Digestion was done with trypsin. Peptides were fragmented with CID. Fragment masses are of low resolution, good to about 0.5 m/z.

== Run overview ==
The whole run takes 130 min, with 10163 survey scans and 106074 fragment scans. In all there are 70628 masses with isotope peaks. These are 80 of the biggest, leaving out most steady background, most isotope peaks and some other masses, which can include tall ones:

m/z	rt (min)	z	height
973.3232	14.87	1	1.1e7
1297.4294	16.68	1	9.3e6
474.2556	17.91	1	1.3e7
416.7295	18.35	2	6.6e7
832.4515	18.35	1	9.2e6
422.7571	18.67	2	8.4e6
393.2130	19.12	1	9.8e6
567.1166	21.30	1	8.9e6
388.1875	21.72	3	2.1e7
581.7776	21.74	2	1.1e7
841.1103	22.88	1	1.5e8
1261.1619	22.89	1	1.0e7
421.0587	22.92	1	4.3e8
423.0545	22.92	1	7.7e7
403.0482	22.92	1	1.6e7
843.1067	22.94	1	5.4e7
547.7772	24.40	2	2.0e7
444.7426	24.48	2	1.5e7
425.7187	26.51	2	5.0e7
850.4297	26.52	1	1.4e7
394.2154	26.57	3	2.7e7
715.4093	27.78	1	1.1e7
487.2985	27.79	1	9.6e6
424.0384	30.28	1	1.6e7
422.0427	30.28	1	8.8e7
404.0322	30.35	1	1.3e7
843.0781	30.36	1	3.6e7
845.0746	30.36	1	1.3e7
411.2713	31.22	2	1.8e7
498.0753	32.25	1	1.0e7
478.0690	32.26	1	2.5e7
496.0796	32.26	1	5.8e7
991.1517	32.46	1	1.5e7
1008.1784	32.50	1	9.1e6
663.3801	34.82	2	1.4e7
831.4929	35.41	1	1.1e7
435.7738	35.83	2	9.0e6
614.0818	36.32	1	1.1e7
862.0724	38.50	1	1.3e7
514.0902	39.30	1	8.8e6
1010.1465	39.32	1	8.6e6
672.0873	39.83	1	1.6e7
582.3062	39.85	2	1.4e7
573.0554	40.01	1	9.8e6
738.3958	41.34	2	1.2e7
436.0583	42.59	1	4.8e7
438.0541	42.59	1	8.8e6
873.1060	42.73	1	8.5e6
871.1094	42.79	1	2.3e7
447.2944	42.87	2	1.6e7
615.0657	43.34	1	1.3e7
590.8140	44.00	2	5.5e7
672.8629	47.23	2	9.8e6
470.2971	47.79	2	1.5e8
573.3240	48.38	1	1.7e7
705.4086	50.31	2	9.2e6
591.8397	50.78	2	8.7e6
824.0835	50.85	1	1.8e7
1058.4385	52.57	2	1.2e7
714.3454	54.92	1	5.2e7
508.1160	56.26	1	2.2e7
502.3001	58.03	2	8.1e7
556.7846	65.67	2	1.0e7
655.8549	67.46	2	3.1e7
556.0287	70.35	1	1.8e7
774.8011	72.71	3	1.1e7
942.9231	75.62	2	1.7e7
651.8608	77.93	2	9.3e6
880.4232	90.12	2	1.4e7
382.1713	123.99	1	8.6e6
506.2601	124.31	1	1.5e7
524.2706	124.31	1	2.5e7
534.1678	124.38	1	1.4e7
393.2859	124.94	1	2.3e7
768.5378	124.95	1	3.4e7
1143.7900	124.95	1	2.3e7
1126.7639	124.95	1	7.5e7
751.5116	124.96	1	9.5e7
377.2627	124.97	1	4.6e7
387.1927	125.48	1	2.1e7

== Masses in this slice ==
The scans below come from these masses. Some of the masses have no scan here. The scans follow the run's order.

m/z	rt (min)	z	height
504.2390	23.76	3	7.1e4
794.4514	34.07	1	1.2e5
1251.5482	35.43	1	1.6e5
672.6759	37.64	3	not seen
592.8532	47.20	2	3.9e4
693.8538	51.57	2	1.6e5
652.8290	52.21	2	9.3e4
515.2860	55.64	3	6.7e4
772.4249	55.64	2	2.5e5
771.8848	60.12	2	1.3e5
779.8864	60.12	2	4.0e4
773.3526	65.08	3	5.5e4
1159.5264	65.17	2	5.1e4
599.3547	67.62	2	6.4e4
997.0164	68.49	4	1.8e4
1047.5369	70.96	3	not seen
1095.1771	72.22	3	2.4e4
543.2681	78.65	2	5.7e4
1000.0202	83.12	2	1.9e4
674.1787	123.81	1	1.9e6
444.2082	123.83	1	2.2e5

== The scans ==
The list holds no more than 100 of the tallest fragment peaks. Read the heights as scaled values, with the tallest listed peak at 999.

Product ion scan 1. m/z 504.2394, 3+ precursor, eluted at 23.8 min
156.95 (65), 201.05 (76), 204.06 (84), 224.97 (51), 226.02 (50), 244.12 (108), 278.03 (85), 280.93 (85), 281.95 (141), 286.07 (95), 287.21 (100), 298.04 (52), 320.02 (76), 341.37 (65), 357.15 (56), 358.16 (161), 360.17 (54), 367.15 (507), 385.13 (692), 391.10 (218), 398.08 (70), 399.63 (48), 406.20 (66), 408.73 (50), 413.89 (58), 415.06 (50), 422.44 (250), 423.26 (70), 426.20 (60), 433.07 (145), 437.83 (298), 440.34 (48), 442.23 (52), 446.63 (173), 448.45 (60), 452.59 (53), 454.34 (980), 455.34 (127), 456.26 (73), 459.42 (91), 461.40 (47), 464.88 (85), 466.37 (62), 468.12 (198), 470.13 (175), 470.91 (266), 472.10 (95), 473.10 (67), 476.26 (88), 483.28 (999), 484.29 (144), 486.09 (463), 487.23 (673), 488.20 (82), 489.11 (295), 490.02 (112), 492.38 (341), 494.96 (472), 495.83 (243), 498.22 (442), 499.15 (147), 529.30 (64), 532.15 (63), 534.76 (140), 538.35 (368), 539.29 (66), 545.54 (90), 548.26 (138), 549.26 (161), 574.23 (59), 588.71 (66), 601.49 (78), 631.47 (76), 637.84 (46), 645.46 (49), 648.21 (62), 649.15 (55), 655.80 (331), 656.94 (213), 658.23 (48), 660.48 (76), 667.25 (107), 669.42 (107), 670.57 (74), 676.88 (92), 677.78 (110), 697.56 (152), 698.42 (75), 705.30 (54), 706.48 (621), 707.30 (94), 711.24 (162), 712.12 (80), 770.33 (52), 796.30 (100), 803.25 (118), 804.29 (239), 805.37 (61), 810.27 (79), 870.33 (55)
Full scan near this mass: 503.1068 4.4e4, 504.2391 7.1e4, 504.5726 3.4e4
Putative IDs: {"VGGHHLNEEFSER": "99%"}
Fragment assignments:
391.10 → y3
538.35 → y4
667.25 → y5
796.30 → y6
677.78 → y11²⁺
706.48 → y12²⁺
358.16 → b7²⁺
487.23 → b9²⁺
498.22 → prec-H2O³⁺
539.29 → y4+i

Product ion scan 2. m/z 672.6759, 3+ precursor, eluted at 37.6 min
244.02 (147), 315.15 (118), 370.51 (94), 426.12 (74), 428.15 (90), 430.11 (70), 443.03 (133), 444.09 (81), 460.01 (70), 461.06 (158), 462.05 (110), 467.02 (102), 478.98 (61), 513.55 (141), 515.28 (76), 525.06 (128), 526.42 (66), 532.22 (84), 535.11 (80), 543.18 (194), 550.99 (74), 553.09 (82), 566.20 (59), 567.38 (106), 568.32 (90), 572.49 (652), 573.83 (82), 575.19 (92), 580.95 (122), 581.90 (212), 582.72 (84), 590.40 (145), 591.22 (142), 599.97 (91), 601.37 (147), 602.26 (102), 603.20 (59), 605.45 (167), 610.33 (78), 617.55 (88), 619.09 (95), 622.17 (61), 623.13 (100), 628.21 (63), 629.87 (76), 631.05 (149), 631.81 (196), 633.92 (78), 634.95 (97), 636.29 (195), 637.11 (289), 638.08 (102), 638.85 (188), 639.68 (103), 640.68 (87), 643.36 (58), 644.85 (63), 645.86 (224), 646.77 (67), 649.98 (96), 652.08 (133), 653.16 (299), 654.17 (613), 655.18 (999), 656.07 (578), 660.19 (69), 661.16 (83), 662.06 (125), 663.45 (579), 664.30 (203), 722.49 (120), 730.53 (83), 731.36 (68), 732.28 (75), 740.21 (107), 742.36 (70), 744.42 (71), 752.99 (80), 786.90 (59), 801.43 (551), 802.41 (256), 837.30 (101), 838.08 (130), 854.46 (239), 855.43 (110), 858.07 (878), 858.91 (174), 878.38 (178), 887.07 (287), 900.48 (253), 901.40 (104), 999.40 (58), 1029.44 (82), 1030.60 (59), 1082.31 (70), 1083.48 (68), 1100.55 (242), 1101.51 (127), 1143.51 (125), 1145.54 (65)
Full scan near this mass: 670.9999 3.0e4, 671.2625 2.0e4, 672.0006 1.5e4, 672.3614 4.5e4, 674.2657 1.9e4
Putative IDs: {"SDVPSAPSHNAVGGPASQLPK": "99%"}
Fragment assignments:
244.02 → y2
643.36 → y6
854.46 → y9
730.53 → y15²⁺
858.07 → y18²⁺
654.17 → b7
878.38 → b9
532.22 → b11²⁺
581.90 → b12²⁺
610.33 → b13²⁺
887.07 → b19²⁺
636.29 → b7-H2O
1145.54 → b12-NH3
572.49 → y5 or y18³⁺
855.43 → y9+i

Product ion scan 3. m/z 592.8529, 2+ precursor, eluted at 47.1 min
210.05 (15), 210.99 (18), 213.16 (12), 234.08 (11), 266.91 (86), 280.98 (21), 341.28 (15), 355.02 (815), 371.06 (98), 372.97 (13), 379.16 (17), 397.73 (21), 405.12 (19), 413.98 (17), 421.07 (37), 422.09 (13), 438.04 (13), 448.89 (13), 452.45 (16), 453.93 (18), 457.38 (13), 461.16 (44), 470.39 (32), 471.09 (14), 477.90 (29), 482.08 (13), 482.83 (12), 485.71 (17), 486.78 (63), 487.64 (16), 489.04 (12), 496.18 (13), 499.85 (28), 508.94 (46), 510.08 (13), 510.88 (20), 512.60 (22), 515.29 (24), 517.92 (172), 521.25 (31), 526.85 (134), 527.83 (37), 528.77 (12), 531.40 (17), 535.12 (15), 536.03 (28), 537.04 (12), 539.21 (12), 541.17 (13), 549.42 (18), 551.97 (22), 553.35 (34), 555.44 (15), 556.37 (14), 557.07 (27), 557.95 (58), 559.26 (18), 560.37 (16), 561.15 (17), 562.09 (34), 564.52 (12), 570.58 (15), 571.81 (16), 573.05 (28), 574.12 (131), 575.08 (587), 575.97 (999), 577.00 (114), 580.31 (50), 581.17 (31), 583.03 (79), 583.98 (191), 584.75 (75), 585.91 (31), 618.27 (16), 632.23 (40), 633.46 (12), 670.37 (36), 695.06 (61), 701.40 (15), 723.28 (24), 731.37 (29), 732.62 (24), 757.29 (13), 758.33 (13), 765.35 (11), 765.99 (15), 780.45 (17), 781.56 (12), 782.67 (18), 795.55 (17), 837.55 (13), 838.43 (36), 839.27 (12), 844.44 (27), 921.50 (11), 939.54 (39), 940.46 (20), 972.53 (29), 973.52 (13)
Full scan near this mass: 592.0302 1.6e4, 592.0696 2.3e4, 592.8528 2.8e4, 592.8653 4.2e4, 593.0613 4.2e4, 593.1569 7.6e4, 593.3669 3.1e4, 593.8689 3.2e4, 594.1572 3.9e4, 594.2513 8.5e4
Putative IDs: {"IVQLVNLGNSK": "90%"}
Fragment assignments:
517.92 → y5
632.23 → y6
731.37 → y7
844.44 → y8
972.53 → y9
486.78 → y9²⁺
553.35 → b5
583.98 → prec-H2O²⁺
973.52 → y9+i

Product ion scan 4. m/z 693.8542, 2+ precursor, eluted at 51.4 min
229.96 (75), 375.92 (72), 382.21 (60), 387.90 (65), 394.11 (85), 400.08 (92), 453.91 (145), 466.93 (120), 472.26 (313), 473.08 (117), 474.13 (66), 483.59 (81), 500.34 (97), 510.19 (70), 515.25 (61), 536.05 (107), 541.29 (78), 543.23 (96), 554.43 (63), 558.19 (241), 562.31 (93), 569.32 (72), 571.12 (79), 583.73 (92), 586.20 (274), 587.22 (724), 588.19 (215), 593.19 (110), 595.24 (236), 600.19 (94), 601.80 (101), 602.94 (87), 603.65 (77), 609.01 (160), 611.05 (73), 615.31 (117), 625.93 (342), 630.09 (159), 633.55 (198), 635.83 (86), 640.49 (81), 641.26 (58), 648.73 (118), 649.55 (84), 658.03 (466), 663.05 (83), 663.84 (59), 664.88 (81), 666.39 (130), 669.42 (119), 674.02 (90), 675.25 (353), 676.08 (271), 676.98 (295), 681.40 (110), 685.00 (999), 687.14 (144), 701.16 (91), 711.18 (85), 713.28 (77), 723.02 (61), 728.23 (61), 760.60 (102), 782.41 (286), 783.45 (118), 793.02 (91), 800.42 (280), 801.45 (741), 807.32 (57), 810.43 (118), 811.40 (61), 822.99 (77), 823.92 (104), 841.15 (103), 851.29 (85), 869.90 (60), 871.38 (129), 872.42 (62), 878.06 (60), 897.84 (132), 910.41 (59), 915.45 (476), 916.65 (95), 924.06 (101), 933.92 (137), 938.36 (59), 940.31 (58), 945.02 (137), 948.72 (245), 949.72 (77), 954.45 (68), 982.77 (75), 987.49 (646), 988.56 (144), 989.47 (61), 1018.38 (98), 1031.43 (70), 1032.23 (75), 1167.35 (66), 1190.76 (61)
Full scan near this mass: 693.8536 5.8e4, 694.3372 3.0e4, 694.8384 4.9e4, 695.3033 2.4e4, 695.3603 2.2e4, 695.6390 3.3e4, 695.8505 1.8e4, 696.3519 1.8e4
Putative IDs: {"AVTQWTLDPAER": "99%"}
Fragment assignments:
472.26 → y4
587.22 → y5
801.45 → y7
987.49 → y8
609.01 → y10²⁺
400.08 → b4
586.20 → b5
800.42 → b7
915.45 → b8
382.21 → b4-H2O
669.42 → b6-H2O
782.41 → b7-H2O
685.00 → prec-H2O²⁺
473.08 → y4+i
588.19 → y5+i
916.65 → b8+i
988.56 → y8+i

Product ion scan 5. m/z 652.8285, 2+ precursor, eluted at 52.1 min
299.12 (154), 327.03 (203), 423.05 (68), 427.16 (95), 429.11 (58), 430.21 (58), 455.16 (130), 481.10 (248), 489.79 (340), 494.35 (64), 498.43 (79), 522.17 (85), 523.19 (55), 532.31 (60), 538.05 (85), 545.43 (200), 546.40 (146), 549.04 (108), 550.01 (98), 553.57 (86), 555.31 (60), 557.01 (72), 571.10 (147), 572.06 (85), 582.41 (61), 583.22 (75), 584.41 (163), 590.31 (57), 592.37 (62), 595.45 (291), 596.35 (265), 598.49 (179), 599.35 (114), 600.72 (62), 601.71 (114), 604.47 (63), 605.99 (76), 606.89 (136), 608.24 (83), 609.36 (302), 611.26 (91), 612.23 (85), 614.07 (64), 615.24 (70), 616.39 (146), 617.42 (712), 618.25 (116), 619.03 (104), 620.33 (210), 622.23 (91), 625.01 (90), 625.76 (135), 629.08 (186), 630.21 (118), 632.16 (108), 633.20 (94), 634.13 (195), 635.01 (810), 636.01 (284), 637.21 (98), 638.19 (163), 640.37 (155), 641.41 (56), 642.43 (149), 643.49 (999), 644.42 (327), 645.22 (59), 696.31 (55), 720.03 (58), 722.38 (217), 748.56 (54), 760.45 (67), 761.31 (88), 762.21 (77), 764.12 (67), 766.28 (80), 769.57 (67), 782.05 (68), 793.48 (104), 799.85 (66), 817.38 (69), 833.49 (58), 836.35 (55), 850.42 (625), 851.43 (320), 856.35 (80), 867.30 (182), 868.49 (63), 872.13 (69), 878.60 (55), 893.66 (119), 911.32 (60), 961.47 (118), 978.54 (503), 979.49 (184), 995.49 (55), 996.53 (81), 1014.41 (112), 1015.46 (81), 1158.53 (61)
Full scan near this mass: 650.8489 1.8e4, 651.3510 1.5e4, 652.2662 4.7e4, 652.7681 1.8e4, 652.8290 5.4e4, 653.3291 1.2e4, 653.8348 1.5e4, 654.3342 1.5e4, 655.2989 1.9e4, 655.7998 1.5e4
Putative IDs: {"YYQGAIDALYK": "99%"}
Fragment assignments:
494.35 → y4
609.36 → y5
722.38 → y6
793.48 → y7
850.42 → y8
978.54 → y9
489.79 → y9²⁺
327.03 → b2
455.16 → b3
583.22 → b5
696.31 → b6
995.49 → b9
1158.53 → b10
592.37 → y5-NH3
833.49 → y8-NH3
961.47 → y9-NH3
299.12 → a2
427.16 → a3
643.49 → prec-H2O²⁺
851.43 → y8+i
979.49 → y9+i

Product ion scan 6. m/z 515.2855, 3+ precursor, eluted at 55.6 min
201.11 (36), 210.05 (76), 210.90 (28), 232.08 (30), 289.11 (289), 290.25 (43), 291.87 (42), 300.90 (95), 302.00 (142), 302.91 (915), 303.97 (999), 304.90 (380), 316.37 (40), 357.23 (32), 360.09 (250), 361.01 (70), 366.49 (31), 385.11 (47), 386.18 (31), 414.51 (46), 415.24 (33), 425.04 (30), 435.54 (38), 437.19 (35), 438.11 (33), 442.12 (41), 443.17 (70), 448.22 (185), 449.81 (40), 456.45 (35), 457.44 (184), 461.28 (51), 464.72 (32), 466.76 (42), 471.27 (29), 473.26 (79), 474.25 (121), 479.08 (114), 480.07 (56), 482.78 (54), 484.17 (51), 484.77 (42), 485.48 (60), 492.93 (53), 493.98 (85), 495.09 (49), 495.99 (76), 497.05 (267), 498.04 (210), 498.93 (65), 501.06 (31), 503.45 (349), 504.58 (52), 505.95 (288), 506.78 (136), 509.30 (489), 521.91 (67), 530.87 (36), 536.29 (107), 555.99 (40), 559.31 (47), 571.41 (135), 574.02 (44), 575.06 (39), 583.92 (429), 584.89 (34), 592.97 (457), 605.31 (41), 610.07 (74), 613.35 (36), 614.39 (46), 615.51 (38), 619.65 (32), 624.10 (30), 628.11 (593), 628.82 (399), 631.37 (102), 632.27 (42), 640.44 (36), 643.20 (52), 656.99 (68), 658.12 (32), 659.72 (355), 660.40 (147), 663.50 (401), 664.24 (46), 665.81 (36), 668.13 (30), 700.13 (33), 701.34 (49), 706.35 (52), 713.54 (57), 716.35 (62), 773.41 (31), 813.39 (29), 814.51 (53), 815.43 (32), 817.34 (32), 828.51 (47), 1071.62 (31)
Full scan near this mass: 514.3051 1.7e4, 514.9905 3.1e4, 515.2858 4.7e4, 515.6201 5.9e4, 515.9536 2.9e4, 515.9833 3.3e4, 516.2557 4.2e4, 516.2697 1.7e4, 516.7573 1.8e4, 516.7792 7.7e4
Putative IDs: {"VTALVNDTVGTLAGGR": "99%"}
Fragment assignments:
232.08 → y2
289.11 → y3
360.09 → y4
473.26 → y5
631.37 → y7
474.25 → y10²⁺
201.11 → b2
457.44 → b9²⁺
1071.62 → b11
536.29 → b11²⁺
592.97 → b12²⁺
628.82 → b13²⁺
571.41 → y12-H2O²⁺
663.50 → y14-H2O²⁺
448.22 → b9-H2O²⁺
583.92 → b12-H2O²⁺
509.30 → prec-H2O³⁺
361.01 → y4+i
632.27 → y7+i

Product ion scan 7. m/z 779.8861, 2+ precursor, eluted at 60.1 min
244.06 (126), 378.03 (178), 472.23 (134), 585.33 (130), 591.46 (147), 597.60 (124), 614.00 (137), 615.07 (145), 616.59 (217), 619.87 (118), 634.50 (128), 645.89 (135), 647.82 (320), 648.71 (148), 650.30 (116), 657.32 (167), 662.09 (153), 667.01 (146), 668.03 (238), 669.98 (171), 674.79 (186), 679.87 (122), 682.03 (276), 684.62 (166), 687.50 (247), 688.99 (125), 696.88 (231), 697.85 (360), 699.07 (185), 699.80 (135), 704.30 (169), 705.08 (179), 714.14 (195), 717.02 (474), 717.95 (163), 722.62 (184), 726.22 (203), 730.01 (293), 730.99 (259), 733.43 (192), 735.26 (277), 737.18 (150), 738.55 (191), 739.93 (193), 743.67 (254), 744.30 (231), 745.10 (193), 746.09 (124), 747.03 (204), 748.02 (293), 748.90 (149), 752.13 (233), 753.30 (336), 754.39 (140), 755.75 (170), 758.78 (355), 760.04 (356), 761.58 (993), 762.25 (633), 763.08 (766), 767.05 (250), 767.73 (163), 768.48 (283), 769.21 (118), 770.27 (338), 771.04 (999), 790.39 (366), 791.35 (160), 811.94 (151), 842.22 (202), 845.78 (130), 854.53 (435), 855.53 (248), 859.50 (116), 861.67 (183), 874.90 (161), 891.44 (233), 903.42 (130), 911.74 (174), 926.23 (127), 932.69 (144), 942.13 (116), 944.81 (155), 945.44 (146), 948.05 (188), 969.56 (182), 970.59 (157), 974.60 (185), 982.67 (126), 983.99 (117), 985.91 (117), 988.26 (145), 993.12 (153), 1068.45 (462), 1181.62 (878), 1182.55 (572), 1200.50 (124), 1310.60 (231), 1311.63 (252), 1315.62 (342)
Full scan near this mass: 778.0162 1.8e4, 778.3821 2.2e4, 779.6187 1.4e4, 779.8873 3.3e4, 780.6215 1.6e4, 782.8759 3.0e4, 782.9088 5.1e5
Putative IDs: {"TM(ox)EPDADVVLLDPK": "90%", "TM(ox)EPDDAVVLLDPK": "5%"}
Fragment assignments for the leading candidate:
244.06 → y2
472.23 → y4
585.33 → y5
684.62 → y6
969.56 → y9
1181.62 → y11
591.46 → y11²⁺
1310.60 → y12
378.03 → b3
974.60 → b9
1200.50 → b11
1315.62 → b12
771.04 → prec-H2O²⁺
1182.55 → y11+i

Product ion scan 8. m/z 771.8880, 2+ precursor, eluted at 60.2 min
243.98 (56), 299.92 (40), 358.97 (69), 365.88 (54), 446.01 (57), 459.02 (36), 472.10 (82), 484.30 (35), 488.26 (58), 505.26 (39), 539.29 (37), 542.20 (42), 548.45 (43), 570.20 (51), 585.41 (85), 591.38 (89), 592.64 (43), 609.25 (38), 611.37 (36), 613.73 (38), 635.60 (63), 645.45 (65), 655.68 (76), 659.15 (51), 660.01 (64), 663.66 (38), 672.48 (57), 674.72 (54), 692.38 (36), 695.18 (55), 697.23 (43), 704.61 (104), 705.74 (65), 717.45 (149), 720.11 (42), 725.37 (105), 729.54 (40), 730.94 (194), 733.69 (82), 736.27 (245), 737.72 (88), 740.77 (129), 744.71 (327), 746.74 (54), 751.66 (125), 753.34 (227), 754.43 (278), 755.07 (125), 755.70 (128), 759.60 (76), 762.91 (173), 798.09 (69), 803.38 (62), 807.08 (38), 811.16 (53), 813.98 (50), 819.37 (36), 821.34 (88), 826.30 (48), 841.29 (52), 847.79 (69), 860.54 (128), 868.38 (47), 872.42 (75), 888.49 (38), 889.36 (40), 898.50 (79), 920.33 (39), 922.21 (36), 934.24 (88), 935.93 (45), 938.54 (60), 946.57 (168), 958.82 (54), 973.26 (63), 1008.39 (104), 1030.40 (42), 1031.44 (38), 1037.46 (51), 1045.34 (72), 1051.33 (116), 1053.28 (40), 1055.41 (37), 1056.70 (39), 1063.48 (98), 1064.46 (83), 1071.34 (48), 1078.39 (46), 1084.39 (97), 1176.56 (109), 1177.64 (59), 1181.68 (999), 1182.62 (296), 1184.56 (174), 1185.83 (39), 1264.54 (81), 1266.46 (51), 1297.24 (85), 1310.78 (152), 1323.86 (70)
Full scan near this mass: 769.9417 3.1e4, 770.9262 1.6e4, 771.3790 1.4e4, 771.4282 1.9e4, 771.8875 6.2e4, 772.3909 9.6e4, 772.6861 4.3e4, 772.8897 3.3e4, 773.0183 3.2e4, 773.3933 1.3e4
Relative to scan 7, the neutral mass is about 16.00 Da lighter. Shared peaks include scan 7's y4, y5, y11, y11²⁺ and y12. Moved by the same mass: scan 7's b11 to 1184.56.
Putative IDs: {"TMEPDADVVLLDPK": "99%"}
Fragment assignments:
472.10 → y4
585.41 → y5
898.50 → y8
1084.39 → y10
1181.68 → y11
591.38 → y11²⁺
1310.78 → y12
645.45 → b6
1184.56 → b11
841.29 → b8-H2O
762.91 → prec-H2O²⁺
1182.62 → y11+i

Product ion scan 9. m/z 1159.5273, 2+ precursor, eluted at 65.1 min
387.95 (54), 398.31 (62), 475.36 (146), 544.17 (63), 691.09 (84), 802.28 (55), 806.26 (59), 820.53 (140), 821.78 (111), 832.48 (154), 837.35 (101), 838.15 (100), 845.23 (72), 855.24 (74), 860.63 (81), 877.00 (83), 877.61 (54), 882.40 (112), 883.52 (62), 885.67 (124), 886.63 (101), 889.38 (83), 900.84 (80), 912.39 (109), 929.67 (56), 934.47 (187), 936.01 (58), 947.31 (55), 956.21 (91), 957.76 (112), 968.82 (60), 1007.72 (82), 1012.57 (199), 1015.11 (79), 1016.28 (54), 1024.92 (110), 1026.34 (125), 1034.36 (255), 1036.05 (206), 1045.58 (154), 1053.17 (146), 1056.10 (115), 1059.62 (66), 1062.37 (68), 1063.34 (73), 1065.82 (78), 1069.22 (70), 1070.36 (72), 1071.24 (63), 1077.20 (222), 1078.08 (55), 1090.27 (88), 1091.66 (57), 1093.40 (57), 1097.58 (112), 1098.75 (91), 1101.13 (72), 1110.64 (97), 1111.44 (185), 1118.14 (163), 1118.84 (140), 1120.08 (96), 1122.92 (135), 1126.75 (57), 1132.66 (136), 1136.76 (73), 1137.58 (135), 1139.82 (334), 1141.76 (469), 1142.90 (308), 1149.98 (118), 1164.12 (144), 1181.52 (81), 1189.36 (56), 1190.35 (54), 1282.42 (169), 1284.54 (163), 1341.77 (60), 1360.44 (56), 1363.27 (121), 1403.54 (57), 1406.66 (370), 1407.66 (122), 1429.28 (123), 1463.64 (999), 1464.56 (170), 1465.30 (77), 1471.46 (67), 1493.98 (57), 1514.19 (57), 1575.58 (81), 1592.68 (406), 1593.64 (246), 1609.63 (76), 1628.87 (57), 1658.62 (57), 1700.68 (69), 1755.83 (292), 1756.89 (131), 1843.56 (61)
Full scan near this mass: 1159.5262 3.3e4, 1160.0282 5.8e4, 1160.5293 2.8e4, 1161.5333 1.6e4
Putative IDs: {"FTENAYEGPQFSDLDESLQK": "99%"}
Fragment assignments:
475.36 → y4
832.48 → y7
947.31 → y8
1034.36 → y9
1181.52 → y10
1406.66 → y12
1463.64 → y13
1592.68 → y14
1755.83 → y15
855.24 → b7
912.39 → b8
1137.58 → b10
1284.54 → b11
837.35 → b7-H2O
1407.66 → y12+i
1464.56 → y13+i
1593.64 → y14+i
1756.89 → y15+i

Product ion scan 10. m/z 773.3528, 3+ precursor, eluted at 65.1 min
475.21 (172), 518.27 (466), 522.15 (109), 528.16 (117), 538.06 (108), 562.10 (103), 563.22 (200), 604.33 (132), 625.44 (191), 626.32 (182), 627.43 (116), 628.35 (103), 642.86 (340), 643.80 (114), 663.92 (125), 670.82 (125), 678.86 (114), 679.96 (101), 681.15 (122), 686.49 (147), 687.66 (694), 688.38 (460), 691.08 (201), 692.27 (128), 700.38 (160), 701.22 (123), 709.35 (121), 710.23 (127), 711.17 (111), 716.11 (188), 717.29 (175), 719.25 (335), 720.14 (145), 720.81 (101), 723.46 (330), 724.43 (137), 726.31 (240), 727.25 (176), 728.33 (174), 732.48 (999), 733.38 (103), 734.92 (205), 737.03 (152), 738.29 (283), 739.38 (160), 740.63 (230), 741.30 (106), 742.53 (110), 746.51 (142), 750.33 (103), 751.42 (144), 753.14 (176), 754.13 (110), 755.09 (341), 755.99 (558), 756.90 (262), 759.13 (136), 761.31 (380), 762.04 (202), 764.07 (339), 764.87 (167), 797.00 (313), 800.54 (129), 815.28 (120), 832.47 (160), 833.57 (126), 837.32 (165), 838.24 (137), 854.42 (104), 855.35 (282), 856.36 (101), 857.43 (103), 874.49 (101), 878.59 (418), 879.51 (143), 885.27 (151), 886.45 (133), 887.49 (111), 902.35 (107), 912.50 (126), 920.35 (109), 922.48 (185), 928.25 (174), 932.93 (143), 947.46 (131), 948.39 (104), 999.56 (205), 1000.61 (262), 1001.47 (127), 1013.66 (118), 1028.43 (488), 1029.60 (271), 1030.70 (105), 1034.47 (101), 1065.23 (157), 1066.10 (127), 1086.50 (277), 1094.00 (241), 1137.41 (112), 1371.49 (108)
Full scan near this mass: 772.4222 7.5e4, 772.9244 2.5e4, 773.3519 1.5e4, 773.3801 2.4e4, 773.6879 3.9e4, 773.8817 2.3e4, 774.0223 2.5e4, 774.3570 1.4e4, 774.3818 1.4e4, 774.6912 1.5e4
Same neutral mass as scan 9, in a different charge state and at about the same time. Shared peaks include that scan's b7, b8, b10, y4, y7, y8 and y9.
Putative IDs: {"FTENAYEGPQFSDLDESLQK": "99%"}
Fragment assignments:
475.21 → y4
604.33 → y5
719.25 → y6
832.47 → y7
947.46 → y8
1034.47 → y9
732.48 → y13²⁺
797.00 → y14²⁺
878.59 → y15²⁺
563.22 → b5
726.31 → b6
855.35 → b7
912.50 → b8
1137.41 → b10
642.86 → b11²⁺
1371.49 → b12
686.49 → b12²⁺
800.54 → b14²⁺
922.48 → b16²⁺
837.32 → b7-H2O
720.14 → y6+i
856.36 → b7+i

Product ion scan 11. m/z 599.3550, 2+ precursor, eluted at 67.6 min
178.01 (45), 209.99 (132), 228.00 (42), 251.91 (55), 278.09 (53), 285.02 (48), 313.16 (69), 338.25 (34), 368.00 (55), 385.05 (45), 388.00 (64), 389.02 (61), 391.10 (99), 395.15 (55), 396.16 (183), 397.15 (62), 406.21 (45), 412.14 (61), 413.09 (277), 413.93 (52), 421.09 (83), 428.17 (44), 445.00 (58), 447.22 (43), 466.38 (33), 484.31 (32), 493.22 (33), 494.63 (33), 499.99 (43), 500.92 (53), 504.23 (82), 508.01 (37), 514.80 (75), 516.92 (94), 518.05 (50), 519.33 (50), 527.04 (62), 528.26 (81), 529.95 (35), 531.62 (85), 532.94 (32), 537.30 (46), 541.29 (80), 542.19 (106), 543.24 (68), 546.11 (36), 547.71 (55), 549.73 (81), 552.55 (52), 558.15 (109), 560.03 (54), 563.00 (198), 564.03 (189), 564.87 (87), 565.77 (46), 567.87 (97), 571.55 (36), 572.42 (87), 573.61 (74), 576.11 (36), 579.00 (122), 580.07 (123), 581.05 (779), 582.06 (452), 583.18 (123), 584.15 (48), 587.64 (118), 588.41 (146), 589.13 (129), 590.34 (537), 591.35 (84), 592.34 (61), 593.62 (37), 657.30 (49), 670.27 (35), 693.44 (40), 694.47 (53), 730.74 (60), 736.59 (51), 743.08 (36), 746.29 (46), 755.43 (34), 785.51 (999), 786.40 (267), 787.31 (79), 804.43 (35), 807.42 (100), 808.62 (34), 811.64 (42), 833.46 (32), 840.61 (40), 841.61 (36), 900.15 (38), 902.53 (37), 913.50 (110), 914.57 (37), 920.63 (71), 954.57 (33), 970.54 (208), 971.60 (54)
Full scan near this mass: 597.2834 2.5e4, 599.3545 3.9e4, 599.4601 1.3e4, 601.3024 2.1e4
Putative IDs: {"GGIGQPLALLMK": "99%"}
Fragment assignments:
278.09 → y2
391.10 → y3
504.23 → y4
785.51 → y7
913.50 → y8
970.54 → y9
542.19 → y10²⁺
228.00 → b3
285.02 → b4
413.09 → b5
807.42 → b9
209.99 → b3-H2O
395.15 → b5-H2O
396.16 → b5-NH3
493.22 → b6-NH3
902.53 → b10-H2O
590.34 → prec-H2O²⁺
397.15 → b5-NH3+i
413.93 → b5+i
786.40 → y7+i
808.62 → b9+i
914.57 → y8+i
971.60 → y9+i

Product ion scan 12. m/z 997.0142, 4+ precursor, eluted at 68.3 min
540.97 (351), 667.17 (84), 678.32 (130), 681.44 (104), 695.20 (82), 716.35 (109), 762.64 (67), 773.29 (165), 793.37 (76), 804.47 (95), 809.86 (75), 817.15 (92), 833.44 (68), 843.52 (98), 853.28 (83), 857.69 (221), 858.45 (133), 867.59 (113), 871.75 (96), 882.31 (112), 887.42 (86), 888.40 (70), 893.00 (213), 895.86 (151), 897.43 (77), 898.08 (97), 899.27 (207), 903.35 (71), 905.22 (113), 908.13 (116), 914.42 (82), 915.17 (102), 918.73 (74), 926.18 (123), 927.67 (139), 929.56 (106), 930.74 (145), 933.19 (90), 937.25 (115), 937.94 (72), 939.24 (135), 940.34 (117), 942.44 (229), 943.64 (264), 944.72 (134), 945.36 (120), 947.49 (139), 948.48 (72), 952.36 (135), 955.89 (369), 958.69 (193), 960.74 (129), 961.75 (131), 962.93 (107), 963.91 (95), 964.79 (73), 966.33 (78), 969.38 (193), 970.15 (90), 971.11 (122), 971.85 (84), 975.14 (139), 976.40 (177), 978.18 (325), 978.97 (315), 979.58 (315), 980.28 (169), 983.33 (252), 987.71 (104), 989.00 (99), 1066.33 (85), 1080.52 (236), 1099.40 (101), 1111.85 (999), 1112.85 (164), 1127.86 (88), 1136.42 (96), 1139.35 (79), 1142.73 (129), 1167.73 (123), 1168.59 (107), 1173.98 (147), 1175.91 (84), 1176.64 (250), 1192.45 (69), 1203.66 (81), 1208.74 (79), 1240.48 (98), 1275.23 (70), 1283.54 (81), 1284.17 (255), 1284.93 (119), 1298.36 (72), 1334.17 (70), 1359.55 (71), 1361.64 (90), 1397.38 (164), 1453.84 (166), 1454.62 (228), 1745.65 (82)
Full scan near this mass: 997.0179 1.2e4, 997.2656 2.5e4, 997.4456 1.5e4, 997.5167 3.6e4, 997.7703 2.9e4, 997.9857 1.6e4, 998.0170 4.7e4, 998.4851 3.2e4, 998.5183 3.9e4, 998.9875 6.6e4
Putative IDs: {"TADAASATATASTAVESQEPVAAVAPVKPVLPPIPEDEQR": "90%"}
Fragment assignments:
773.29 → y6
983.33 → y8
1080.52 → y9
540.97 → y9²⁺
857.69 → y15²⁺
978.18 → y18²⁺
1111.85 → y21²⁺
1240.48 → y23²⁺
1283.54 → y24²⁺
955.89 → y27³⁺
1136.42 → b25²⁺
966.33 → y8-NH3
914.42 → b11-H2O
1745.65 → b19-H2O
833.44 → a10

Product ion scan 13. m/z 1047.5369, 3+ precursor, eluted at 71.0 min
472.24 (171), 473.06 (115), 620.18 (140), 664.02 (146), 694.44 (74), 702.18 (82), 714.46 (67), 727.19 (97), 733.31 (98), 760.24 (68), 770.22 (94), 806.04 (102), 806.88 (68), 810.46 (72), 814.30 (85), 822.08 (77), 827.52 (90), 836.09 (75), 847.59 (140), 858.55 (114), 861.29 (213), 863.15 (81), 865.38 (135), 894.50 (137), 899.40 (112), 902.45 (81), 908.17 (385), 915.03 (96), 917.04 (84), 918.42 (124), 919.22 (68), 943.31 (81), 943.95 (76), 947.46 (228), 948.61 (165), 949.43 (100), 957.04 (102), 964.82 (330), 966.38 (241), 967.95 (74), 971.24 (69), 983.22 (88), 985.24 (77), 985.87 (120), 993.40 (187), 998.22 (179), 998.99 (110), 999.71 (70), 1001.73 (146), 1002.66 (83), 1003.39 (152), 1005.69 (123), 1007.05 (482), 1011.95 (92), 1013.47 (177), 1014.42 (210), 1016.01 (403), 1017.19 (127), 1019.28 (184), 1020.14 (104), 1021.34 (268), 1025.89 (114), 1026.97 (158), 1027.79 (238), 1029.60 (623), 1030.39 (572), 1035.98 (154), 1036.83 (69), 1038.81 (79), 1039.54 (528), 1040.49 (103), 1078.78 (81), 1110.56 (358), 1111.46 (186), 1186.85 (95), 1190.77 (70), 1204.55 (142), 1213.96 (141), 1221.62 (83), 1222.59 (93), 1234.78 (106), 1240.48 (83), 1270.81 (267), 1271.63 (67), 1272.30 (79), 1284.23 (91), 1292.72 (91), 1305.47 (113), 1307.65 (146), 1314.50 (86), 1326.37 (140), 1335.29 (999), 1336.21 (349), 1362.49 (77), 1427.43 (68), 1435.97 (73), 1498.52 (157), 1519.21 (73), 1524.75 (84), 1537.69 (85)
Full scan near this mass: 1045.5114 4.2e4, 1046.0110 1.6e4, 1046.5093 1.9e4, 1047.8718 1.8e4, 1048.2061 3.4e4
Putative IDs: {"AEAHAVVQEPEVQDIVVSEAPEVLEPEVK": "90%"}
Fragment assignments:
472.24 → y4
714.46 → y6
1039.54 → y9
1110.56 → y10
664.02 → y12²⁺
1524.75 → y14
858.55 → b16²⁺
908.17 → b17²⁺
1016.01 → b19²⁺
1270.81 → b24²⁺
1335.29 → b25²⁺
1221.62 → y11-H2O
1222.59 → y11-NH3
810.46 → y15-H2O²⁺
918.42 → b9-NH3
1014.42 → b10-H2O
1007.05 → b19-H2O²⁺
1040.49 → y9+i
1111.46 → y10+i

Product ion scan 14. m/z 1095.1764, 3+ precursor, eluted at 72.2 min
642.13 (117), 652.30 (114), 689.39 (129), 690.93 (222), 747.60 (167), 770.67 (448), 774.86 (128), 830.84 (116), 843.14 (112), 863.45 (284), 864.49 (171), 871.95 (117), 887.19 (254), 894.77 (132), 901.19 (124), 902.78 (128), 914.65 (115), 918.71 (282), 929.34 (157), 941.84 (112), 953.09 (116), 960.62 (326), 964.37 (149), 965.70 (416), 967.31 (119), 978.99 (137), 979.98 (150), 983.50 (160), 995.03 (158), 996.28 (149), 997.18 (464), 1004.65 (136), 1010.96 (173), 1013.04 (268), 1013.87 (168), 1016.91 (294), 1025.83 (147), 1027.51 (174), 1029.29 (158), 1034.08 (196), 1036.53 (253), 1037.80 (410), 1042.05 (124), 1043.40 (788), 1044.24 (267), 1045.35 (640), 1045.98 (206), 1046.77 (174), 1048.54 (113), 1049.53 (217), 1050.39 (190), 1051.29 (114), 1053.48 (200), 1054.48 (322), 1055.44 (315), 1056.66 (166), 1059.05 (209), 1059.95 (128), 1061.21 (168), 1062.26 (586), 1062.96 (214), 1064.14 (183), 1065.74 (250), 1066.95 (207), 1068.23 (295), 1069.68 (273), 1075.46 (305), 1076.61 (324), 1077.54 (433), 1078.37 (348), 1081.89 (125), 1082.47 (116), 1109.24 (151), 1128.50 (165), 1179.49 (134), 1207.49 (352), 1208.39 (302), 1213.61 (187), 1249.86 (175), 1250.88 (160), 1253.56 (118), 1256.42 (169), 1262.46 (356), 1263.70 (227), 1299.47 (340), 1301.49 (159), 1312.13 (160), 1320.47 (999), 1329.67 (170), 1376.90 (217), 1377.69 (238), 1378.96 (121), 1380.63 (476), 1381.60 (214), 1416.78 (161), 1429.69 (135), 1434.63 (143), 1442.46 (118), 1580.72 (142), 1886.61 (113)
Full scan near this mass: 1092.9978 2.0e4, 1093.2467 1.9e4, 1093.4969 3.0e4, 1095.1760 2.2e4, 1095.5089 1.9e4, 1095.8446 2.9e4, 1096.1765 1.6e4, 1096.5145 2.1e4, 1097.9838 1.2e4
Putative IDs: {"VGPYNNPQETYNYYSLPFC(cam)LPAENPAHK": "90%"}
Fragment assignments:
863.45 → y8
1380.63 → y12
747.60 → y13²⁺
1580.72 → y14
1207.49 → y20²⁺
1320.47 → y22²⁺
918.71 → y23³⁺
1043.40 → y26³⁺
1062.26 → y27³⁺
1377.69 → b12
1416.78 → b24²⁺
1082.47 → b10-H2O
1010.96 → y17²⁺ or y25³⁺
864.49 → y8+i
1381.60 → y12+i

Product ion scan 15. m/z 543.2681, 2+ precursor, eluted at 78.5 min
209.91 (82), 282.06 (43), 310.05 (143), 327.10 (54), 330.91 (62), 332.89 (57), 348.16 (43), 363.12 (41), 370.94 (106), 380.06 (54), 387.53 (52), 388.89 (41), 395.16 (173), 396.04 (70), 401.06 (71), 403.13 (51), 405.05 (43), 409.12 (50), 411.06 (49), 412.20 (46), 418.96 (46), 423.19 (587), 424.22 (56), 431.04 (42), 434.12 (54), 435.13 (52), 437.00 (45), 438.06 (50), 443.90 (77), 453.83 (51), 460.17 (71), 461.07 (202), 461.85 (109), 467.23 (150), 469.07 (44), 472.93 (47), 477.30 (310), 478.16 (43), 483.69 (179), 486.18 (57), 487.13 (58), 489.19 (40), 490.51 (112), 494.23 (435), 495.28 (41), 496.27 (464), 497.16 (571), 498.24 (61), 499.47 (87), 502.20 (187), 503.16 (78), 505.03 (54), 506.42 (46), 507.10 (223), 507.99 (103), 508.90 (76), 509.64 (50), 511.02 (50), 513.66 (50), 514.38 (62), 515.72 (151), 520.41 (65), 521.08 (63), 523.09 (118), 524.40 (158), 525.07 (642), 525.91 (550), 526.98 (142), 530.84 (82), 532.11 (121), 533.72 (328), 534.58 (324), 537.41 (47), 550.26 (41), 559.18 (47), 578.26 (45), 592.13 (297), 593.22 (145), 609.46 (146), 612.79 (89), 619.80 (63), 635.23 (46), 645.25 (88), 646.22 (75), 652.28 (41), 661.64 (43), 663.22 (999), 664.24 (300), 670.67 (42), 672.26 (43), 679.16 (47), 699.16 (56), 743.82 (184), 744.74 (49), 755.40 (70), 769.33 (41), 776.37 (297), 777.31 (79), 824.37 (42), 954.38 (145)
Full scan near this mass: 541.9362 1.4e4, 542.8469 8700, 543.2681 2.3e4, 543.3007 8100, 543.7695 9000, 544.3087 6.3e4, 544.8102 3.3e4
Putative IDs: {"(pyro)-QVVIADC(cam)GQL": "99%"}
Fragment assignments:
477.30 → y4
592.13 → y5
663.22 → y6
776.37 → y7
310.05 → b3
423.19 → b4
494.23 → b5
769.33 → b7
954.38 → b9
460.17 → y4-NH3
645.25 → y6-H2O
282.06 → a3
395.16 → a4
424.22 → b4+i
478.16 → y4+i
495.28 → b5+i
593.22 → y5+i
664.24 → y6+i
777.31 → y7+i

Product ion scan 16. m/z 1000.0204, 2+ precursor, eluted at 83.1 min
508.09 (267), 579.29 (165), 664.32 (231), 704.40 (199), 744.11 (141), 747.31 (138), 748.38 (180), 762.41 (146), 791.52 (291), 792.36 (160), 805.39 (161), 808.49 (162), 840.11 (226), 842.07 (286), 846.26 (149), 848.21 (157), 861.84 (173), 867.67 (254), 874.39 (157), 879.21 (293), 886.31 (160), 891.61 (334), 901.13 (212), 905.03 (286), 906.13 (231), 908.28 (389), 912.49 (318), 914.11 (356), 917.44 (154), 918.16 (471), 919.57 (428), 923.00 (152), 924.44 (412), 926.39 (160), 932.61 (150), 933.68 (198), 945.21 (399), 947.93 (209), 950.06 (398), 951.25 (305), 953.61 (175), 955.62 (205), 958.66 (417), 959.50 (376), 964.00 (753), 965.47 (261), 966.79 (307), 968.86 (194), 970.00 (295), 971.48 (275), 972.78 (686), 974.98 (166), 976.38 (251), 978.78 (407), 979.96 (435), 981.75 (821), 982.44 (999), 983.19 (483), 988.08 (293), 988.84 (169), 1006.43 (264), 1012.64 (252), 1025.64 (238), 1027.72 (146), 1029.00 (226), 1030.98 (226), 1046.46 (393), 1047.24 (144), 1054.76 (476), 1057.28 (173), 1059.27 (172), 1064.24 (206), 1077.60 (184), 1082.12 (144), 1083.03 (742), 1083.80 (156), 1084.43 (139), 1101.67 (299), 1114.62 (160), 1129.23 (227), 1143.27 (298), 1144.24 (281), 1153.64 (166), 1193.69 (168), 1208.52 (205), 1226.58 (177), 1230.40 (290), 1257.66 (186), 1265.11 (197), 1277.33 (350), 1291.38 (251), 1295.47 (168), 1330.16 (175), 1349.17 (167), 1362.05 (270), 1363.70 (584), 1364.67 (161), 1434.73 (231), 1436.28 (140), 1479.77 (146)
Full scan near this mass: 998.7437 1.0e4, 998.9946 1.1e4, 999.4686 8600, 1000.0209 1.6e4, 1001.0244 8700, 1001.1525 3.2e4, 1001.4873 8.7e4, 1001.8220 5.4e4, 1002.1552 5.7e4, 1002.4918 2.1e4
Putative IDs: {"YIIMDPLFSQSPVGYIR": "90%"}
Fragment assignments:
704.40 → y6
791.52 → y7
919.57 → y8
1006.43 → y9
1153.64 → y10
1363.70 → y12
846.26 → b7
1208.52 → b10
792.36 → y7+i
1364.67 → y12+i

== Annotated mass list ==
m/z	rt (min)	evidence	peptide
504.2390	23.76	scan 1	VGGHHLNEEFSER
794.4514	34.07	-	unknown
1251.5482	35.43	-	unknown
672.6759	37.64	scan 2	SDVPSAPSHNAVGGPASQLPK
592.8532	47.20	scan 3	IVQLVNLGNSK
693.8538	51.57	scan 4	AVTQWTLDPAER
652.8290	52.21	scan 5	YYQGAIDALYK
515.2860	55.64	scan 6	VTALVNDTVGTLAGGR
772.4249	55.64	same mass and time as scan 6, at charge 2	VTALVNDTVGTLAGGR
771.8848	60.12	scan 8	TMEPDADVVLLDPK
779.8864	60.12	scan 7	TM(ox)EPDADVVLLDPK
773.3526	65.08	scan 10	FTENAYEGPQFSDLDESLQK
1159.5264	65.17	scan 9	FTENAYEGPQFSDLDESLQK
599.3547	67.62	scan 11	GGIGQPLALLMK
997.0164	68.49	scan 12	TADAASATATASTAVESQEPVAAVAPVKPVLPPIPEDEQR
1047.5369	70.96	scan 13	AEAHAVVQEPEVQDIVVSEAPEVLEPEVK
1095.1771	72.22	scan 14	VGPYNNPQETYNYYSLPFC(cam)LPAENPAHK
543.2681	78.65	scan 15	(pyro)-QVVIADC(cam)GQL
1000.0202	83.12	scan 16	YIIMDPLFSQSPVGYIR
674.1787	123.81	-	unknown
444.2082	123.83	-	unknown